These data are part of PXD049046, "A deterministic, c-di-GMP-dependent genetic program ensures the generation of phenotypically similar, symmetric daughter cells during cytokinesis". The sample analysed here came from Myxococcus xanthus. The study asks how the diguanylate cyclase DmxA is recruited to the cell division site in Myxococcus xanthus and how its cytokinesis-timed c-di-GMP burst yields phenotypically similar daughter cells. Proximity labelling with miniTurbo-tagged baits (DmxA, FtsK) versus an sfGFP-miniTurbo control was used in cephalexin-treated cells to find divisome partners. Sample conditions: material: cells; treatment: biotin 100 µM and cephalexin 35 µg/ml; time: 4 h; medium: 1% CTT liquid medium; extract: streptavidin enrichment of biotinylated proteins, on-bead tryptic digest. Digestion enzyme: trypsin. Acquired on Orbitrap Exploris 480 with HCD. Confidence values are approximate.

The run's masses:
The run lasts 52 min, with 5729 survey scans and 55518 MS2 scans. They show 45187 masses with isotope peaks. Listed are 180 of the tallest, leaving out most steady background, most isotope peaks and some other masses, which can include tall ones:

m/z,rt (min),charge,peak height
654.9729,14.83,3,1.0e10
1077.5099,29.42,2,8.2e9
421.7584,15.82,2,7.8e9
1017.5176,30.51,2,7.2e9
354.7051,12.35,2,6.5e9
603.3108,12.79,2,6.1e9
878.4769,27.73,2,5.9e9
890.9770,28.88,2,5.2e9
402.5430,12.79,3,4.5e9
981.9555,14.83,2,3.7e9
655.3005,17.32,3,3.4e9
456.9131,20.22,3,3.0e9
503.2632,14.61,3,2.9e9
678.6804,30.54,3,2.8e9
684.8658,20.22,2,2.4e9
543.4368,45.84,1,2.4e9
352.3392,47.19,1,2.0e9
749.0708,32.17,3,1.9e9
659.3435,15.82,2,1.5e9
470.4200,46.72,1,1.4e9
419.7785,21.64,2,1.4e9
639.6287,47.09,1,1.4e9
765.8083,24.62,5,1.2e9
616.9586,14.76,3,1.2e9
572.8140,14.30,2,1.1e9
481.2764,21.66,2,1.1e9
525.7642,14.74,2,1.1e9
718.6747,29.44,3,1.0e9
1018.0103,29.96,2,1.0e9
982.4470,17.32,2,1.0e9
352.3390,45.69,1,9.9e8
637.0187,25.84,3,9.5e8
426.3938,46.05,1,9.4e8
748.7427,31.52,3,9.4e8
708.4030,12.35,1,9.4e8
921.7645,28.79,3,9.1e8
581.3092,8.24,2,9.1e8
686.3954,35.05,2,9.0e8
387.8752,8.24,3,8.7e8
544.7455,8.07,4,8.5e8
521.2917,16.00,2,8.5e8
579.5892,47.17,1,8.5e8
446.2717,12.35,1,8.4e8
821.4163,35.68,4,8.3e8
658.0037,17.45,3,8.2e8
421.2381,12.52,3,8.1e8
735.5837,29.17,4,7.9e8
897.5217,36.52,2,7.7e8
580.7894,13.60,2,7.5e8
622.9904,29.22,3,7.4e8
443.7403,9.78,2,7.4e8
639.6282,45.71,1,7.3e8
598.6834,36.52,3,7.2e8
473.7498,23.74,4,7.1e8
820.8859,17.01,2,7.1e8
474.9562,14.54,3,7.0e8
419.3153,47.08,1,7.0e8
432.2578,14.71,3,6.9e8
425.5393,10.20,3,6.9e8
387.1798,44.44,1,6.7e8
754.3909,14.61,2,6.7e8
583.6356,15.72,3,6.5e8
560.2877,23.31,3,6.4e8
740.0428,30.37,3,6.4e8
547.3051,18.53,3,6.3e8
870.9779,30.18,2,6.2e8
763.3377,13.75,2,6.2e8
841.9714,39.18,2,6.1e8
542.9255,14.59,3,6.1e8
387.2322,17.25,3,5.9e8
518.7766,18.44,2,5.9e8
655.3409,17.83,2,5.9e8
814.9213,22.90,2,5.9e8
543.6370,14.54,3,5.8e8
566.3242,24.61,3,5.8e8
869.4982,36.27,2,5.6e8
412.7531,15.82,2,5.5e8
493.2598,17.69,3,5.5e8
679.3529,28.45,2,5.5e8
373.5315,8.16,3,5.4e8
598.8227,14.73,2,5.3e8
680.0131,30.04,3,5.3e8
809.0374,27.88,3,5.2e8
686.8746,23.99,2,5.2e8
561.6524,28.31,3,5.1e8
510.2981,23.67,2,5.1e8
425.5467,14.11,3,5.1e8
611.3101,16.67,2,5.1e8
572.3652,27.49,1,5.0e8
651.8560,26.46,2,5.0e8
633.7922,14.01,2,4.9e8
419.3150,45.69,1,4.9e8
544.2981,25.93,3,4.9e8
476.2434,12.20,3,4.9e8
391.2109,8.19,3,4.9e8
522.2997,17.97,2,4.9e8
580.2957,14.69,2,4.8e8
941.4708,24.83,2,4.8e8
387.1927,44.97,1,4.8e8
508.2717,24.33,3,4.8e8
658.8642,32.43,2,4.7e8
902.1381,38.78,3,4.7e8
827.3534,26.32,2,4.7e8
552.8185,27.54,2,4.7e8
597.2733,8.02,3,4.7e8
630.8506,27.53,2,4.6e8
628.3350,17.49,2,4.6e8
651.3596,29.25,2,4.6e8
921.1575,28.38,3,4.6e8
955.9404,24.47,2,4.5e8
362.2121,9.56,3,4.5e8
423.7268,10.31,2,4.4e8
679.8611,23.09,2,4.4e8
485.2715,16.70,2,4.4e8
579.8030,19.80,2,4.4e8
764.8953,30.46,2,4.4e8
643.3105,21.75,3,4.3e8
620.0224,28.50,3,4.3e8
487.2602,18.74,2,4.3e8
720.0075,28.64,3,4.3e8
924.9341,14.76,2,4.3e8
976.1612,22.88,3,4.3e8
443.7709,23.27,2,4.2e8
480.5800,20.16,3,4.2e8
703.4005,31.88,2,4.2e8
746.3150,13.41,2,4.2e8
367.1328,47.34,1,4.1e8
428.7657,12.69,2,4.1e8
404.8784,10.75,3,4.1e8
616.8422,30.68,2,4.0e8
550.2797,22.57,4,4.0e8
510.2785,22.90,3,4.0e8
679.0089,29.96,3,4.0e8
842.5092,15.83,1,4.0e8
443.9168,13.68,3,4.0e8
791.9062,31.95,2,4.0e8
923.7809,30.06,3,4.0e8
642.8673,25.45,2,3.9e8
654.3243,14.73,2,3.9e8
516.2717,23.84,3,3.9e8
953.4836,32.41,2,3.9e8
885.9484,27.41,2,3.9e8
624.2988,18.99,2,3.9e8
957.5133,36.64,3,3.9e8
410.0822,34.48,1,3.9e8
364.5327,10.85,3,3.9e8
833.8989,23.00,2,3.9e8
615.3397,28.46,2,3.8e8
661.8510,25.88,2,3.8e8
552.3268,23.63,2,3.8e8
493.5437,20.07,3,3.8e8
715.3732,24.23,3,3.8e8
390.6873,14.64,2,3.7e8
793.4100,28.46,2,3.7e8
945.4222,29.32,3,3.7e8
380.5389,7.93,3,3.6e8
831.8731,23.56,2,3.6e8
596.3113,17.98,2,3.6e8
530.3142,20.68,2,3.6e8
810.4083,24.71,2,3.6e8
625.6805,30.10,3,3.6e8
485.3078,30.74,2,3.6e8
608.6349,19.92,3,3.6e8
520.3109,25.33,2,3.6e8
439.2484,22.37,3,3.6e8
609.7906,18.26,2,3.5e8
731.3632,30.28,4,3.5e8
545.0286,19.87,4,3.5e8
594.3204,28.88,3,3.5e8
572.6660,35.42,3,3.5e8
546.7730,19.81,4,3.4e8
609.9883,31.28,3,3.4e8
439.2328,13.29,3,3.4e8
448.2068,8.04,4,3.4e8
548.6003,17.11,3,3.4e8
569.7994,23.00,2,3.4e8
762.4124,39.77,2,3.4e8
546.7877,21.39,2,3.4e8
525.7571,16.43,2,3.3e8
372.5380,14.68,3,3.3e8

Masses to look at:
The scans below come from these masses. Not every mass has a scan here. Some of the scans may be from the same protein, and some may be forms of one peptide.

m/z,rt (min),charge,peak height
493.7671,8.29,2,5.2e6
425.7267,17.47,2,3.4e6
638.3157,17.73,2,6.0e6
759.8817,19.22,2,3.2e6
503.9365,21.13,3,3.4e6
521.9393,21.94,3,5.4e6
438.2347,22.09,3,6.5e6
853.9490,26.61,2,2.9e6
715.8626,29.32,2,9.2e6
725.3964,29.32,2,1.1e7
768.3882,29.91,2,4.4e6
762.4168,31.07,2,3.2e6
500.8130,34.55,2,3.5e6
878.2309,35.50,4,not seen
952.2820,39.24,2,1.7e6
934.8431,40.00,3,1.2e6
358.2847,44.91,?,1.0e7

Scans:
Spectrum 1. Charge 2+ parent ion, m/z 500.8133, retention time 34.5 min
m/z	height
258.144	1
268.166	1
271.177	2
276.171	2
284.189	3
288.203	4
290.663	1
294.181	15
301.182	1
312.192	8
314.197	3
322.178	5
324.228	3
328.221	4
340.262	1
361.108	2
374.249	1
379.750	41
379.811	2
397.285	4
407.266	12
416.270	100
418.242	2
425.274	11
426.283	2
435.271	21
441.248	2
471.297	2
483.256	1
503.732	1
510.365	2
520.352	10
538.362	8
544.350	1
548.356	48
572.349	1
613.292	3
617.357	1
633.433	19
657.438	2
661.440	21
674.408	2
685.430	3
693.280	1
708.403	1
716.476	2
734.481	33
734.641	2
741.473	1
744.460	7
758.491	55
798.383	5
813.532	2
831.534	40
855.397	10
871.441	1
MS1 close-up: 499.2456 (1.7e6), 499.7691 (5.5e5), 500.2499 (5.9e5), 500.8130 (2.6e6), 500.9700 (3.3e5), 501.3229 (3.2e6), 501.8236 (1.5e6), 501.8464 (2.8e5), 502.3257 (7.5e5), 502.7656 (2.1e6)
Peak assignments: 288.203 = y2+; 435.271 = y3+; 548.356 = y4+; 661.440 = y5+; 758.491 = y6+; 379.750 = y6++; 271.177 = y2-NH3+; 418.242 = y3-NH3+; 741.473 = y6-NH3+; 322.178 = b3-H2O+; 312.192 = a3+; 324.228 = internal LPL; 471.297 = internal PLLF
Match: ELPLLFIR
Probability: 0.99
From: Histidine phosphatase (BHS09_23675, A0AAE6G318)

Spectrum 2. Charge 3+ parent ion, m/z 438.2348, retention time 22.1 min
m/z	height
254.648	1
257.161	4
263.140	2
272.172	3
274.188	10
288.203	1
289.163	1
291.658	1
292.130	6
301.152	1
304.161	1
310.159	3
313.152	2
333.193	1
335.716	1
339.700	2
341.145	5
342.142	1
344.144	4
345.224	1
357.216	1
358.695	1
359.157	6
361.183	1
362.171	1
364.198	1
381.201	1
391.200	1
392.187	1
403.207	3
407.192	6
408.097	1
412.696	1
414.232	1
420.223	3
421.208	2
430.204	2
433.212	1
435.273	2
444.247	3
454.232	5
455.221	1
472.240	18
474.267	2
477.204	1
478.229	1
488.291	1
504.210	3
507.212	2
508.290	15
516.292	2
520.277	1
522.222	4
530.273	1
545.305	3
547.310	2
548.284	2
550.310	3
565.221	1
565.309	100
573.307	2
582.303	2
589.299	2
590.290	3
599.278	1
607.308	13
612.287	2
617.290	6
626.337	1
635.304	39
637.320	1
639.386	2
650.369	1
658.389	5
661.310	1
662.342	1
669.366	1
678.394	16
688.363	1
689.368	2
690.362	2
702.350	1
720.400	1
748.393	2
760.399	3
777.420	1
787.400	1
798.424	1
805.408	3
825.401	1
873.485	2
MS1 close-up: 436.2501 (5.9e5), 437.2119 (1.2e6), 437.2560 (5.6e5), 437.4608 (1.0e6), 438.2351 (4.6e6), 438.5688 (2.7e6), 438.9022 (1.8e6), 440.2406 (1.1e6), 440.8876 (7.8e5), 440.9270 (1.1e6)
Peak assignments: 274.188 = y2+; 508.290 = y4+; 254.648 = y4++; 565.309 = y5+; 678.394 = y6+; 339.700 = y6++; 359.157 = b3+; 472.240 = b4+; 635.304 = b5+; 748.393 = b6+; 805.408 = b7+; 403.207 = b7++; 257.161 = y2-NH3+; 420.223 = y3-NH3+; 548.284 = y5-NH3+; 341.145 = b3-H2O+; 454.232 = b4-H2O+; 617.290 = b5-H2O+; 787.400 = b7-H2O+; 444.247 = a4+; 607.308 = a5+; 777.420 = a7+; 263.140 = internal YV; 292.130 = internal GAY; 344.144 = internal DDL; 391.200 = internal GAYV; 507.212 = internal DDLY
Match: KDDLYLGAYVR
Probability: 0.99
From: tRNA (Adenosine(37)-N6)-threonylcarbamoyltransferase complex dimerization subunit type 1 TsaB (tsaB, A0A7Y4HH81)

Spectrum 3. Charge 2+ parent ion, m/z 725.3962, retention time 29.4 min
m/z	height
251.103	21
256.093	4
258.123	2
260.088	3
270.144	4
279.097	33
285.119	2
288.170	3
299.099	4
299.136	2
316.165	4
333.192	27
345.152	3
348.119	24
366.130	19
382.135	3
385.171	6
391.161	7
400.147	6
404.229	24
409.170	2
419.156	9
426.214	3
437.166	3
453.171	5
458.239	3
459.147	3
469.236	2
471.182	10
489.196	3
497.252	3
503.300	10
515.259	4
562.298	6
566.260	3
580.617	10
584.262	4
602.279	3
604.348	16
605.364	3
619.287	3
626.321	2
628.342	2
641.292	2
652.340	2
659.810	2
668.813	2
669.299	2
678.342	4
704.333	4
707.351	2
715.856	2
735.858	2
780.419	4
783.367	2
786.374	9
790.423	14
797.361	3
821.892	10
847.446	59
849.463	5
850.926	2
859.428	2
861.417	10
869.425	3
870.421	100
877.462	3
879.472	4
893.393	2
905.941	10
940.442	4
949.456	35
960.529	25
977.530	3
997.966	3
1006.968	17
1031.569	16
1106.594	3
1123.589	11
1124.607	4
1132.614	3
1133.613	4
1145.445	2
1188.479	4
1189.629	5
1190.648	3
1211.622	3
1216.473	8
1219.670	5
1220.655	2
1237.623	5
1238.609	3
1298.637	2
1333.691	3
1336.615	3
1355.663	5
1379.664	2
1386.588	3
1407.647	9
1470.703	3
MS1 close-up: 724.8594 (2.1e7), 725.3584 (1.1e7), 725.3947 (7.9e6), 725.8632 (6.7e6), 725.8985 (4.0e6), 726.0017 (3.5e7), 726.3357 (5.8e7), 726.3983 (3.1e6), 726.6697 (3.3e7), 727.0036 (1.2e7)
Peak assignments: 652.340 = y6+; 879.472 = y8+; 1123.589 = y10+; 562.298 = y10++; 1237.623 = y11+; 1333.691 = y12-NH3+
Match: VINPFVQSYLGGR
Probability: 0.90
From: tRNA-specific 2-thiouridylase MnmA (mnmA, Q1D6N0)

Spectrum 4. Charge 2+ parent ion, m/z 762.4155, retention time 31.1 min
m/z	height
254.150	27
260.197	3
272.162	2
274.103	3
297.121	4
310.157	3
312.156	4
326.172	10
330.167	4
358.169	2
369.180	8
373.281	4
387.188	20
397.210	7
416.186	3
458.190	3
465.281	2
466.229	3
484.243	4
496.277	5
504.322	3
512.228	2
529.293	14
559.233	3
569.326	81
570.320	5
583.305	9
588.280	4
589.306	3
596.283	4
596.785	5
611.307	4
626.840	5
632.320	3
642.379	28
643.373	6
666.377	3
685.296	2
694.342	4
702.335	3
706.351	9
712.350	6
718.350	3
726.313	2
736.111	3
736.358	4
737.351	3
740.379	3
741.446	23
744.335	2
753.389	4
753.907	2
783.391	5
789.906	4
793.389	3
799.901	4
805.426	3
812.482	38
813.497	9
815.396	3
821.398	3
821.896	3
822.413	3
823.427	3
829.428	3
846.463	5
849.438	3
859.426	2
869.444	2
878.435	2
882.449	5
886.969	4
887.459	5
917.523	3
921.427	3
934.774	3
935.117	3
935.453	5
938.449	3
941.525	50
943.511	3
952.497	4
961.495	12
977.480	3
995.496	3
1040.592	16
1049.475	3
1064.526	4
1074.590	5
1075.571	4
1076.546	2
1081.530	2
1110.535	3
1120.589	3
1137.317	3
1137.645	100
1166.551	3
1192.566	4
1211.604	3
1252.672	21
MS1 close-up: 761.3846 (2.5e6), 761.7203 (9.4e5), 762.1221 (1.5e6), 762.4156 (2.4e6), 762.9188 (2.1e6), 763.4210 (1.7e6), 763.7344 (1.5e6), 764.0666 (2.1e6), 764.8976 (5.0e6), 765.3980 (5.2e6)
Peak assignments: 529.293 = y2+; 642.379 = y3+; 741.446 = y4+; 812.482 = y5+; 941.525 = y6+; 1040.592 = y7+; 1137.645 = y8+; 569.326 = y8++; 1252.672 = y9+; 626.840 = y9++; 272.162 = b3+; 387.188 = b4+; 484.243 = b5+; 583.305 = b6+; 712.350 = b7+; 783.391 = b8+; 882.449 = b9+; 254.150 = b3-H2O+; 369.180 = b4-H2O+; 466.229 = b5-H2O+; 694.342 = b7-H2O+; 753.907 = parent-NH3++; 312.156 = internal DPV; 326.172 = internal LDP; 330.167 = internal TLD; 397.210 = internal PVEA; 496.277 = internal PVEAV
Match: GTLDPVEAVLK[Biotin]R
Probability: 0.90
From: Uncharacterized protein stkORF673 (stkORF673, P96552)

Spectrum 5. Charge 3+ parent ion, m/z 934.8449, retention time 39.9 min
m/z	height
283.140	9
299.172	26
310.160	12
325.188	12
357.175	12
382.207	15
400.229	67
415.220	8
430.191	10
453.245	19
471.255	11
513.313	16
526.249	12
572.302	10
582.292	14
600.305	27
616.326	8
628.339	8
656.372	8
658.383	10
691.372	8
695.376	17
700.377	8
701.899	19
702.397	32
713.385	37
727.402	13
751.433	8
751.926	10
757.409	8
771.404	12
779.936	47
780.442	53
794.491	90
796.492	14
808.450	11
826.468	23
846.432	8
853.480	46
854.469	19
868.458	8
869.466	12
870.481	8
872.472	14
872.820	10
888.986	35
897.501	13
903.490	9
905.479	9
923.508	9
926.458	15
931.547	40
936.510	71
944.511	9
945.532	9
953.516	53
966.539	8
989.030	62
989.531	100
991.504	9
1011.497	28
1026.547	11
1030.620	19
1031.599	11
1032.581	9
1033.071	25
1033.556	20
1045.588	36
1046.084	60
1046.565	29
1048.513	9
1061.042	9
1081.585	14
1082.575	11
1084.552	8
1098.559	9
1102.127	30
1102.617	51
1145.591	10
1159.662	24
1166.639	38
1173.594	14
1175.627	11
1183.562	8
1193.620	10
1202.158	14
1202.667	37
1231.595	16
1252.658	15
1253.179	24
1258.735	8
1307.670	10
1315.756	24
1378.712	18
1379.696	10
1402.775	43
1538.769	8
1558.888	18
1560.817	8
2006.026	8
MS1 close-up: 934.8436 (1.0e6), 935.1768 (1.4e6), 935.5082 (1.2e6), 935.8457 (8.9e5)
Peak assignments: 400.229 = y3+; 513.313 = y4+; 794.491 = y7+; 931.547 = y8+; 1030.620 = y9+; 1159.662 = y10+; 1258.735 = y11+; 1315.756 = y12+; 658.383 = y12++; 1402.775 = y13+; 701.899 = y13++; 751.433 = y14++; 1558.888 = y15+; 779.936 = y15++; 853.480 = y16++; 888.986 = y17++; 953.516 = y18++; 989.030 = y19++; 1045.588 = y20++; 1102.127 = y21++; 1166.639 = y22++; 1252.658 = y24++; 299.172 = b3+; 471.255 = b5+; 600.305 = b6+; 713.385 = b7+; 826.468 = b8+; 897.501 = b9+; 1026.547 = b10+; 1145.591 = b23++; 1202.158 = b24++; 944.511 = y18-H2O++; 382.207 = b4-H2O+; 453.245 = b5-H2O+; 582.292 = b6-H2O+; 695.376 = b7-H2O+; 808.450 = b8-H2O+; 1193.620 = b24-NH3++; 572.302 = a6+; 415.220 = internal TAEL; 430.191 = internal QTAE; 702.397 = y13++ 13C; 780.442 = y15++ 13C; 989.531 = y19++ 13C; 1046.084 = y20++ 13C; 1202.667 = b24++ 13C
Match: AVQTAELLAEAFGVSGVEVHPALLPQR
Probability: 0.99
From: Histidine phosphatase (BHS09_23675, A0AAE6G318)

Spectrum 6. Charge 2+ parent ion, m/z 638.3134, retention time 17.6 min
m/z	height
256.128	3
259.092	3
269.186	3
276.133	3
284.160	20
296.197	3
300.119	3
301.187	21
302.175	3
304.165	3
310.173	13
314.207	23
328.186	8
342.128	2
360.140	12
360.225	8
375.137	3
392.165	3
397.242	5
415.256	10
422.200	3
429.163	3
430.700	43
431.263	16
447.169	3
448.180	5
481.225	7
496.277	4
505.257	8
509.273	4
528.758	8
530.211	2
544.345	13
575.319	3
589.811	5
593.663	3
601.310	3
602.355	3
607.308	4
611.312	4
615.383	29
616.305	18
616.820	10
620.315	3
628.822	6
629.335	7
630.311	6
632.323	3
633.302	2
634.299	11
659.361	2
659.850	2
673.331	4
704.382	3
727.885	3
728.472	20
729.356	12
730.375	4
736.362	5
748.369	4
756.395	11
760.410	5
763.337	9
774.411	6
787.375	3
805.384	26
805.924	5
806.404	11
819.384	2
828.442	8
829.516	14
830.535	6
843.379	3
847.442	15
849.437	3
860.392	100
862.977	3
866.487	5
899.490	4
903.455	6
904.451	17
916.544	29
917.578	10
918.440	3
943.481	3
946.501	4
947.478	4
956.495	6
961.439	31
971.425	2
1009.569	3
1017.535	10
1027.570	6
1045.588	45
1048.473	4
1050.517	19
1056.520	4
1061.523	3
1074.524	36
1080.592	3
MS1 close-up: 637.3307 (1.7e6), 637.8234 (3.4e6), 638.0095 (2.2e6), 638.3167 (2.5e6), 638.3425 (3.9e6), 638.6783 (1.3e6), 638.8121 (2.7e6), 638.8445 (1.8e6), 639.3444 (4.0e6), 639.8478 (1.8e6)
Peak assignments: 301.187 = y3+; 630.311 = y6+; 828.442 = y8+; 899.490 = y9+; 956.495 = y10+; 448.180 = b5+; 284.160 = y3-NH3+
Match: GDFGAVVEAEPGK
Probability: 0.90
From: Uncharacterized protein stkORF673 (stkORF673, P96552)
Another precursor seems to contribute: TVLTPEEAMQR/2 at m/z 637.82, with 314.207 = b3+; 415.256 = b4+; 505.257 = y4+; 634.299 = y5+; 763.337 = y6+; 860.392 = y7+; 961.439 = y8+; 1074.524 = y9+

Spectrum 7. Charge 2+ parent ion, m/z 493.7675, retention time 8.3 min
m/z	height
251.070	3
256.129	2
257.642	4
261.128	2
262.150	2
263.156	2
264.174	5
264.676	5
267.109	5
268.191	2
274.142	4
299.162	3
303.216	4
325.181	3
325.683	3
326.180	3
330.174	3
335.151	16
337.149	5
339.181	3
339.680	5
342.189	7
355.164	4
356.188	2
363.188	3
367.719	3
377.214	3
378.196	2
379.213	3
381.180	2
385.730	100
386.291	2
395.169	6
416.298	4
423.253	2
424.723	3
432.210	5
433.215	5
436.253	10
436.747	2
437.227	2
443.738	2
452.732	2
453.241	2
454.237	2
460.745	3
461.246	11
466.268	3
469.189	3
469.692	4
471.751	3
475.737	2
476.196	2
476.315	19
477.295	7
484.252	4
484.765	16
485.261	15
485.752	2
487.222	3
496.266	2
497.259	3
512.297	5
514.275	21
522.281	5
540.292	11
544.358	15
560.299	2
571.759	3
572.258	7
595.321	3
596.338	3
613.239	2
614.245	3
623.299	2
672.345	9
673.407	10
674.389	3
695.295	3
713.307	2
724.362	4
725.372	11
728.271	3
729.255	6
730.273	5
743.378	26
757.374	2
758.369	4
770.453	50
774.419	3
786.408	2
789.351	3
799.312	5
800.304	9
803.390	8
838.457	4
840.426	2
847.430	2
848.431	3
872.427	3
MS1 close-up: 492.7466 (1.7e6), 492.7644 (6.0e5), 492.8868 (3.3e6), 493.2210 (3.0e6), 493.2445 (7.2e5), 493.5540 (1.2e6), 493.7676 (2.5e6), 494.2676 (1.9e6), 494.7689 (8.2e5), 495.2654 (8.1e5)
Peak assignments: 303.216 = y2+; 416.298 = y3+; 544.358 = y4+; 673.407 = y5+; 770.453 = y6+; 385.730 = y6++; 436.253 = y7++; 377.214 = y6-NH3++; 484.765 = parent-H2O++; 337.149 = internal PEQ-H2O; 355.164 = internal PEQ; 596.338 = internal PEQLK
Match: DTPEQLKR
Probability: 0.99
From: a variant or close relative of Uncharacterized protein stkORF673 (stkORF673, P96552)
Another precursor seems to contribute: RGGAPTHADYDC[Carbamidomethyl]R/3 at m/z 492.55, with 335.151 = y2+; 342.189 = b4+; 540.292 = b6+; 613.239 = y4+; 728.271 = y5+

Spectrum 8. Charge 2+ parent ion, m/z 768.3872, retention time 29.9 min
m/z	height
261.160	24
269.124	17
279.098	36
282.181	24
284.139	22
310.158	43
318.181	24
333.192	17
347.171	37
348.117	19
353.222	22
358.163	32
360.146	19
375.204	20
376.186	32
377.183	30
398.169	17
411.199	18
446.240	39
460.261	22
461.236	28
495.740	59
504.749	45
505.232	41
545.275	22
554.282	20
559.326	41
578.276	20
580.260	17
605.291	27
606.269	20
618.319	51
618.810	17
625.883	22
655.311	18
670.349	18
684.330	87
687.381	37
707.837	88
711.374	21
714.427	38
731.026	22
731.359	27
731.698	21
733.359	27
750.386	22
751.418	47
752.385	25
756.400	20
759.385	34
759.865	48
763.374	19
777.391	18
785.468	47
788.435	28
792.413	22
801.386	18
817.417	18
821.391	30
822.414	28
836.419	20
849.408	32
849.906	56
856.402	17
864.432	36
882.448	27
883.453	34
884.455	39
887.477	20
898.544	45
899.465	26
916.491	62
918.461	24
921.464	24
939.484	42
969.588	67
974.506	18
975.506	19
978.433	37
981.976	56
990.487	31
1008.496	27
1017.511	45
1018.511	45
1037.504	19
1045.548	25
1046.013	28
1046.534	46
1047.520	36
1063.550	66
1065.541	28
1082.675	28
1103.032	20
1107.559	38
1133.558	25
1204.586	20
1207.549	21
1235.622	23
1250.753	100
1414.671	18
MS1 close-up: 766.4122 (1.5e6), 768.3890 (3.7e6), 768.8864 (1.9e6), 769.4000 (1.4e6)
Peak assignments: 360.146 = y3+; 849.408 = y7+; 318.181 = b3+; 446.240 = b4+; 559.326 = b5+; 687.381 = b6+; 788.435 = b7+; 916.491 = b8+; 1063.550 = b9+; 670.349 = b6-NH3+; 899.465 = b8-NH3+; 1045.548 = b9-H2O+; 1046.534 = b9-NH3+; 759.385 = parent-H2O++; 759.865 = parent-NH3++
Match: VFAQLQTQFIDEP
Probability: 0.99
From: Uncharacterized protein stkORF673 (stkORF673, P96552)

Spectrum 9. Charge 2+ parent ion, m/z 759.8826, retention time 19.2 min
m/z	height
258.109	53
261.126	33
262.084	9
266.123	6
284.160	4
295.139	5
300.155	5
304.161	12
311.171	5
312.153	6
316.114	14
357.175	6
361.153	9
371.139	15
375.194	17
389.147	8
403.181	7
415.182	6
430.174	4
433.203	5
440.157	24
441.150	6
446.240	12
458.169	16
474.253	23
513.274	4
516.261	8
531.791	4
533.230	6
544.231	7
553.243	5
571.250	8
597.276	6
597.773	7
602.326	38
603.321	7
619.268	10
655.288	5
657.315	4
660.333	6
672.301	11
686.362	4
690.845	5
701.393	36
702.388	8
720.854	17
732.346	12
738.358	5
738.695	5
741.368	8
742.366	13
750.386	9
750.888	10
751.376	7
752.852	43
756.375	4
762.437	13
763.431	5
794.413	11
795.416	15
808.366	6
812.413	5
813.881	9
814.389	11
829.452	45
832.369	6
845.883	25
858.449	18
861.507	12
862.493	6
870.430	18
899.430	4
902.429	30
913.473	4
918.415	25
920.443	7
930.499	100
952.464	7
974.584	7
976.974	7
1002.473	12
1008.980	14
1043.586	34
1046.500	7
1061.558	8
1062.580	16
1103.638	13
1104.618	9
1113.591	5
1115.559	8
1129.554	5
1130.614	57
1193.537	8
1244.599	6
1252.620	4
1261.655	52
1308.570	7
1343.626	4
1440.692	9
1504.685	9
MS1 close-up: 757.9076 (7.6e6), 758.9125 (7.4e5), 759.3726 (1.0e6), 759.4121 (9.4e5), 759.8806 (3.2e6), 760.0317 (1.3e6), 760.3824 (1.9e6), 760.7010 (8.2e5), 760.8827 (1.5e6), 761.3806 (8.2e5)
Peak assignments: 304.161 = y2+; 375.194 = y3+; 602.326 = y5+; 701.393 = y6+; 829.452 = y7+; 930.499 = y8+; 1043.586 = y9+; 1130.614 = y10+; 1261.655 = y11+; 258.109 = b2+; 389.147 = b3+; 913.473 = y8-NH3+; 1113.591 = y10-NH3+; 686.362 = y12-H2O++; 371.139 = b3-H2O+; 458.169 = b4-H2O+; 571.250 = b5-H2O+; 672.301 = b6-H2O+; 899.430 = b8-H2O+; 361.153 = a3+; 751.376 = parent-NH3++; 300.155 = internal VAE
Match: EQMSLTQVQVAER
Probability: 0.99
From: Helix-turn-helix transcriptional regulator (HNV28_36385, A0A7Y4MWF4)
Another precursor seems to contribute: HGAHLGIALDGDADR/2 at m/z 759.38, with 266.123 = b3+; 403.181 = b4+; 533.230 = y5+; 1252.620 = y12+; 1343.626 = b14+

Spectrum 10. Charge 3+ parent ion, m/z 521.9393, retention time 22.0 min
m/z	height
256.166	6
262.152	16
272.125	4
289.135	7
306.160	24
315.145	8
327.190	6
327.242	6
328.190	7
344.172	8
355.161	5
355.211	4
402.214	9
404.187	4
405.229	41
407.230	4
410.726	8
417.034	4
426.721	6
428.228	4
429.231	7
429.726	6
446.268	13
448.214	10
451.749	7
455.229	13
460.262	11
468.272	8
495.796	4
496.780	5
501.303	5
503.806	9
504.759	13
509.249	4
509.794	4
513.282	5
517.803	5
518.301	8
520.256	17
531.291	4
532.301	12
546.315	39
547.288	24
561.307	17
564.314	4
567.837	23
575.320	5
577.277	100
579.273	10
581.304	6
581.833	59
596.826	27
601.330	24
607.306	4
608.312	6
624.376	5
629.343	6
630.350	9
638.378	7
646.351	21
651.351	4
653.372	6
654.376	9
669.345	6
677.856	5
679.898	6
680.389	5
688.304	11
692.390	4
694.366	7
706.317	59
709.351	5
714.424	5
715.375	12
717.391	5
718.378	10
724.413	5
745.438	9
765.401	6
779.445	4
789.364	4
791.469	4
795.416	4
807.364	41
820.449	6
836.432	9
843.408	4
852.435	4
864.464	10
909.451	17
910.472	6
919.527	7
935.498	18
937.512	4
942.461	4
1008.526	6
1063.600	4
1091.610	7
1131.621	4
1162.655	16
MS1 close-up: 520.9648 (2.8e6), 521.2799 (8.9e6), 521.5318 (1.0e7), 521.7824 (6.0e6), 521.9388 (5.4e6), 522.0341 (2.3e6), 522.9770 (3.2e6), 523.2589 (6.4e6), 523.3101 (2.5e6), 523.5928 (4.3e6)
Peak assignments: 601.330 = y5+; 715.375 = y6+; 852.435 = y7+; 426.721 = y7++; 909.451 = y8+; 455.229 = y8++; 1008.526 = y9+; 561.307 = y10++; 596.826 = y11++; 718.378 = y13++; 694.366 = b8-H2O+
Match: GAGWALVGHNPSLER
Probability: 0.90
From: Histidine phosphatase (BHS09_23675, A0AAE6G318)
Another precursor seems to contribute: VKVEVVHSGVGAITEGDVMR/4 at m/z 521.28, with 306.160 = y2+; 327.242 = b3+; 405.229 = y3+; 520.256 = y4+; 577.277 = y5+; 706.317 = y6+; 807.364 = y7+; 1162.655 = b12+

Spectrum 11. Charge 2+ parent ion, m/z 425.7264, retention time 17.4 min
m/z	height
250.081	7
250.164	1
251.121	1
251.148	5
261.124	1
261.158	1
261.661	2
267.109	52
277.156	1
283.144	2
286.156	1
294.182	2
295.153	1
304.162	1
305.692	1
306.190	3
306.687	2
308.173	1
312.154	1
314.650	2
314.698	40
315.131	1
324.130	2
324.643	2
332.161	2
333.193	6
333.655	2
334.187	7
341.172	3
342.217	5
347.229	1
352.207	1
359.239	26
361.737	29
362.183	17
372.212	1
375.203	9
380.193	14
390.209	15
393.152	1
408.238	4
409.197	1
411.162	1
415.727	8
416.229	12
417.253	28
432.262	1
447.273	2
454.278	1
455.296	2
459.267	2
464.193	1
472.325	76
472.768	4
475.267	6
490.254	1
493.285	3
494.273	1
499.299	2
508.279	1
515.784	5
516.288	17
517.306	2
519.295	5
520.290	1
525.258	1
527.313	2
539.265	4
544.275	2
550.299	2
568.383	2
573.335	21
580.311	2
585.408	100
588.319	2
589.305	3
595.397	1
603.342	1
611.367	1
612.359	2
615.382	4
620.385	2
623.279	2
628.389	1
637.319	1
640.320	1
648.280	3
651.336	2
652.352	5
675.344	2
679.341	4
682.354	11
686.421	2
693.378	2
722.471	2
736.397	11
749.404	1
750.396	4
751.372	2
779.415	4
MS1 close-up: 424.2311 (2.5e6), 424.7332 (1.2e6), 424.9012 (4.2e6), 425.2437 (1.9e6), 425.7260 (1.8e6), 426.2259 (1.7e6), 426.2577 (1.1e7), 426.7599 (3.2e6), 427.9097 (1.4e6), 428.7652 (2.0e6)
Peak assignments: 333.193 = y2+; 432.262 = y3+; 519.295 = y4+; 682.354 = y5+; 779.415 = y6+; 390.209 = y6++; 332.161 = b3+; 251.148 = y4-H2O++
Match: APYSVWK
Probability: 0.90
From: Uncharacterized protein stkORF673 (stkORF673, P96552)
Another precursor seems to contribute: EHILLAR/2 at m/z 426.26, with 267.109 = b2+; 359.239 = y3+; 380.193 = b3+; 472.325 = y4+; 585.408 = y5+; 722.471 = y6+

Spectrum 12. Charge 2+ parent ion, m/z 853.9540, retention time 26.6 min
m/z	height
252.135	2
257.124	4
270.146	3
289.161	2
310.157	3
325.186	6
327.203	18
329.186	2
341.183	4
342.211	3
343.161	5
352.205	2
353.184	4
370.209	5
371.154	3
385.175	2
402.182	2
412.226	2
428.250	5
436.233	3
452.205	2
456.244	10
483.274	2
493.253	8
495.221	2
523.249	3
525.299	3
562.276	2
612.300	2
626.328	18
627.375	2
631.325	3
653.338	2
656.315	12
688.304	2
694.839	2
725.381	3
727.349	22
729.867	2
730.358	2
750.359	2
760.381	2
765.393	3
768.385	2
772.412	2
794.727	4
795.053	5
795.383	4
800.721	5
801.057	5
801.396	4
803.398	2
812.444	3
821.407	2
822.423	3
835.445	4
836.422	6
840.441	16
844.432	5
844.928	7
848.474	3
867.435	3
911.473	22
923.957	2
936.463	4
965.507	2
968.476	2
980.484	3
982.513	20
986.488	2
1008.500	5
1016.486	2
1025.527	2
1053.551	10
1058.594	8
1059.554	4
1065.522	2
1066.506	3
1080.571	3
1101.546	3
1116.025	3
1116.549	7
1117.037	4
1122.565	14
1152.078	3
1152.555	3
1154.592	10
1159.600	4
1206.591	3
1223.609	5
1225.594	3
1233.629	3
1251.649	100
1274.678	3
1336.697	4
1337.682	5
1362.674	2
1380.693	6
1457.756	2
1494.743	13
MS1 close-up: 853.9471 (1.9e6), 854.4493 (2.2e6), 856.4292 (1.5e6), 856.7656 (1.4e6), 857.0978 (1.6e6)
Peak assignments: 289.161 = y2+; 436.233 = y3+; 493.253 = y4+; 656.315 = y5+; 727.349 = y6+; 840.441 = y7+; 911.473 = y8+; 982.513 = y9+; 1053.551 = y10+; 1154.592 = y11+; 1251.649 = y12+; 626.328 = y12++; 1380.693 = y13+; 1494.743 = y14+; 327.203 = b3+; 456.244 = b4+; 725.381 = b7+; 1233.629 = y12-H2O+; 1362.674 = y13-H2O+; 428.250 = a4+; 252.135 = internal PTA-H2O; 270.146 = internal PTA; 341.183 = internal PTAA; 343.161 = internal VNE
Match: IVNEPTAAALAYGFNR
Probability: 0.90
From: Uncharacterized protein stkORF673 (stkORF673, P96552)

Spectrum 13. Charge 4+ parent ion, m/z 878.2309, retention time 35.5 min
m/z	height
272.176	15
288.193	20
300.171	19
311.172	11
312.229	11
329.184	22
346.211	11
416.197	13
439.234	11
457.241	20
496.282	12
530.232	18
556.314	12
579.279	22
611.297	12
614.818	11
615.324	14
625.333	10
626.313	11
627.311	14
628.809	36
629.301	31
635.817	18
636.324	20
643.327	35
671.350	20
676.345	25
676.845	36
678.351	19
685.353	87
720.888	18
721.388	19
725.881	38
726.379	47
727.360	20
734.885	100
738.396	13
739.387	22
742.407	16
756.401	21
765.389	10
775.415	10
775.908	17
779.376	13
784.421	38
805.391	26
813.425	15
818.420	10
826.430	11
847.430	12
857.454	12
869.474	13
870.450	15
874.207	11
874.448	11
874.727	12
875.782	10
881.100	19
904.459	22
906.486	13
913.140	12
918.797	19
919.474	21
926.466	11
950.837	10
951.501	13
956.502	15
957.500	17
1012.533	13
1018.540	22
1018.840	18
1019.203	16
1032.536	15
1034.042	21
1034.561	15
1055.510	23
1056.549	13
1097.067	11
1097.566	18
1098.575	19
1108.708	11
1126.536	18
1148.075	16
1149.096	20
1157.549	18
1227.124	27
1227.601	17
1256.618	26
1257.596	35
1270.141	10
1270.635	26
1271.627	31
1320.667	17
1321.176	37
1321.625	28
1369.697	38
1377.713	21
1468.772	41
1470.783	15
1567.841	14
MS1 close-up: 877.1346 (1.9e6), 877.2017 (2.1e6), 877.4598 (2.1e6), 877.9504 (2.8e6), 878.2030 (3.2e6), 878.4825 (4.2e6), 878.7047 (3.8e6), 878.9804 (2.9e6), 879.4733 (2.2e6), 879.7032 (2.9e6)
Peak assignments: nothing assigned
Match: unidentified
Seems to contain ions of: VKEAQSVNEGDVLVVLG/2 at m/z 878.48, with 288.193 = y3+; 742.407 = b7+; 1157.549 = b11+; 1256.618 = b12+; 1369.697 = b13+; 1468.772 = b14+; 1567.841 = b15+

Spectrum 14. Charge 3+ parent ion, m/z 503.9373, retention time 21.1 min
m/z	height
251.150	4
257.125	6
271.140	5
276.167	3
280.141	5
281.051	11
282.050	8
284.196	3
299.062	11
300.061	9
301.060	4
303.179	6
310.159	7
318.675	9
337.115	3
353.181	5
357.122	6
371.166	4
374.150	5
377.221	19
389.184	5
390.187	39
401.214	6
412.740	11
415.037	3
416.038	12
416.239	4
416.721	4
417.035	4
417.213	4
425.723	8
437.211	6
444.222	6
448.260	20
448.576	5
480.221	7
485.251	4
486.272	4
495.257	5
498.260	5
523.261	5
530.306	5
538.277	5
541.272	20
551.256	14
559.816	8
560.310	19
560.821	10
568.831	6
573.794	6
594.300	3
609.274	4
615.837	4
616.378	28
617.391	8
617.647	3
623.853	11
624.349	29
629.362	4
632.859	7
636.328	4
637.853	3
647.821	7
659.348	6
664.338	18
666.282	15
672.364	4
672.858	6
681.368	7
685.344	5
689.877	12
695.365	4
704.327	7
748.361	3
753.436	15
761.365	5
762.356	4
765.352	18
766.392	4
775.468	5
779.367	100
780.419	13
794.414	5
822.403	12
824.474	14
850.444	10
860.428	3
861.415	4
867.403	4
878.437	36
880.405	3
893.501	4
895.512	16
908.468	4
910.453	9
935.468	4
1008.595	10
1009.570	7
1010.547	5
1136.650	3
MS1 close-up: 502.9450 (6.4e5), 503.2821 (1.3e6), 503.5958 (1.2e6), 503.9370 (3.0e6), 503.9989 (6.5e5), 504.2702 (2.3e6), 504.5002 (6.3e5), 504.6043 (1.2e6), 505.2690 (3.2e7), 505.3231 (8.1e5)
Peak assignments: 616.378 = y6+; 753.436 = y7+; 377.221 = y7++; 824.474 = y8+; 412.740 = y8++; 895.512 = y9+; 448.260 = y9++; 1008.595 = y10+; 1136.650 = y11+; 568.831 = y11++; 632.859 = y12++; 689.877 = y13++; 374.150 = b3+; 486.272 = y5-NH3+; 623.853 = y12-H2O++; 624.349 = y12-NH3++; 681.368 = y13-NH3++; 357.122 = b3-NH3+; 495.257 = b9-H2O++; 498.260 = parent-NH3+++; 280.141 = internal AAH; 371.166 = internal NQQ
Match: MNQQLAAHLGSIAR
Probability: 0.99
From: Helix-turn-helix transcriptional regulator (HNV28_36385, A0A7Y4MWF4)

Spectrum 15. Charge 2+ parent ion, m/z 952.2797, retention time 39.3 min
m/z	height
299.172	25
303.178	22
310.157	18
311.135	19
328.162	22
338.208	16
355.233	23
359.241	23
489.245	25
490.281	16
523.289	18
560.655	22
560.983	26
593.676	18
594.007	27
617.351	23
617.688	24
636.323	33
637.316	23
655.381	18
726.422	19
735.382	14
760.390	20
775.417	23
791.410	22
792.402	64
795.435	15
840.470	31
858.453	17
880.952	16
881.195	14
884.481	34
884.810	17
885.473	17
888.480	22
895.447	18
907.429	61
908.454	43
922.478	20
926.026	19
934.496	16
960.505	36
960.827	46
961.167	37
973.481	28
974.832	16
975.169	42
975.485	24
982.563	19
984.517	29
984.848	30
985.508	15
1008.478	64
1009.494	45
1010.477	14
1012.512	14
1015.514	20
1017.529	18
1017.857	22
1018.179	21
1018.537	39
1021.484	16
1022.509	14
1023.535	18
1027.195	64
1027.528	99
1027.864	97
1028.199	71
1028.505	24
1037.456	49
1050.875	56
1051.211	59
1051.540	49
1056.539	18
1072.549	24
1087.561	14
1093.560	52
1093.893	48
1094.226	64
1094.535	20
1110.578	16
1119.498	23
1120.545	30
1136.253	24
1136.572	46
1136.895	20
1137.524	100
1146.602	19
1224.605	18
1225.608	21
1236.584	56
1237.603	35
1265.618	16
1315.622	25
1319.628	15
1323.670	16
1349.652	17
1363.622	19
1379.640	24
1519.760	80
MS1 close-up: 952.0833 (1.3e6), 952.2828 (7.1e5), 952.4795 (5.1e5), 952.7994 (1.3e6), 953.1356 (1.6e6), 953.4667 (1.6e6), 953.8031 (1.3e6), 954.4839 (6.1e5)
Peak assignments: nothing assigned
Match: not identified
Seems to contain ions of: LIQAQSTAAMLTTFNEVDM[Oxidation]GEVMALR/3 at m/z 952.80, with 355.233 = b3+; 359.241 = y3+; 490.281 = y4+; 775.417 = y7+; 884.481 = b9+

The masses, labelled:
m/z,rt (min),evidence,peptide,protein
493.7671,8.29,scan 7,DTPEQLKR,a variant or close relative of stkORF673
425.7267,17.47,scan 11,APYSVWK,stkORF673
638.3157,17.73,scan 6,GDFGAVVEAEPGK,stkORF673
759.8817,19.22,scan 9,EQMSLTQVQVAER,Helix-turn-helix transcriptional regulator (A0A7Y4MWF4)
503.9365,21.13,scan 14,MNQQLAAHLGSIAR,Helix-turn-helix transcriptional regulator (A0A7Y4MWF4)
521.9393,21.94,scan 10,GAGWALVGHNPSLER,Histidine phosphatase (A0AAE6G318)
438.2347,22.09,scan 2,KDDLYLGAYVR,tsaB
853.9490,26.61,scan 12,IVNEPTAAALAYGFNR,stkORF673
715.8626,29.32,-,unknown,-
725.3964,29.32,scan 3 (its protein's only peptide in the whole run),VINPFVQSYLGGR,mnmA (rests on one peptide)
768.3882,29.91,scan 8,VFAQLQTQFIDEP,stkORF673
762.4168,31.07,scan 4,GTLDPVEAVLK[Biotin]R,stkORF673
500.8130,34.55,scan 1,ELPLLFIR,Histidine phosphatase (A0AAE6G318)
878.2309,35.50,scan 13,unknown,-
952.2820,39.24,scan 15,unknown,-
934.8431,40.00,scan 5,AVQTAELLAEAFGVSGVEVHPALLPQR,Histidine phosphatase (A0AAE6G318)
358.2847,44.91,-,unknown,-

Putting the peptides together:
- Scans 1, 5 and 10: 3 peptides of Histidine phosphatase (BHS09_23675, A0AAE6G318). These scans cover residues 5-12, 61-87 and 101-115 of its 164 residues.
- Scans 4, 6, 7, 8, 11 and 12: 6 peptides of Uncharacterized protein stkORF673 (stkORF673, P96552) or of its close relatives.
- Scans 9 and 14: 2 peptides of Helix-turn-helix transcriptional regulator (HNV28_36385, A0A7Y4MWF4). These scans cover residues 1-14 and 18-30 of its 115 residues.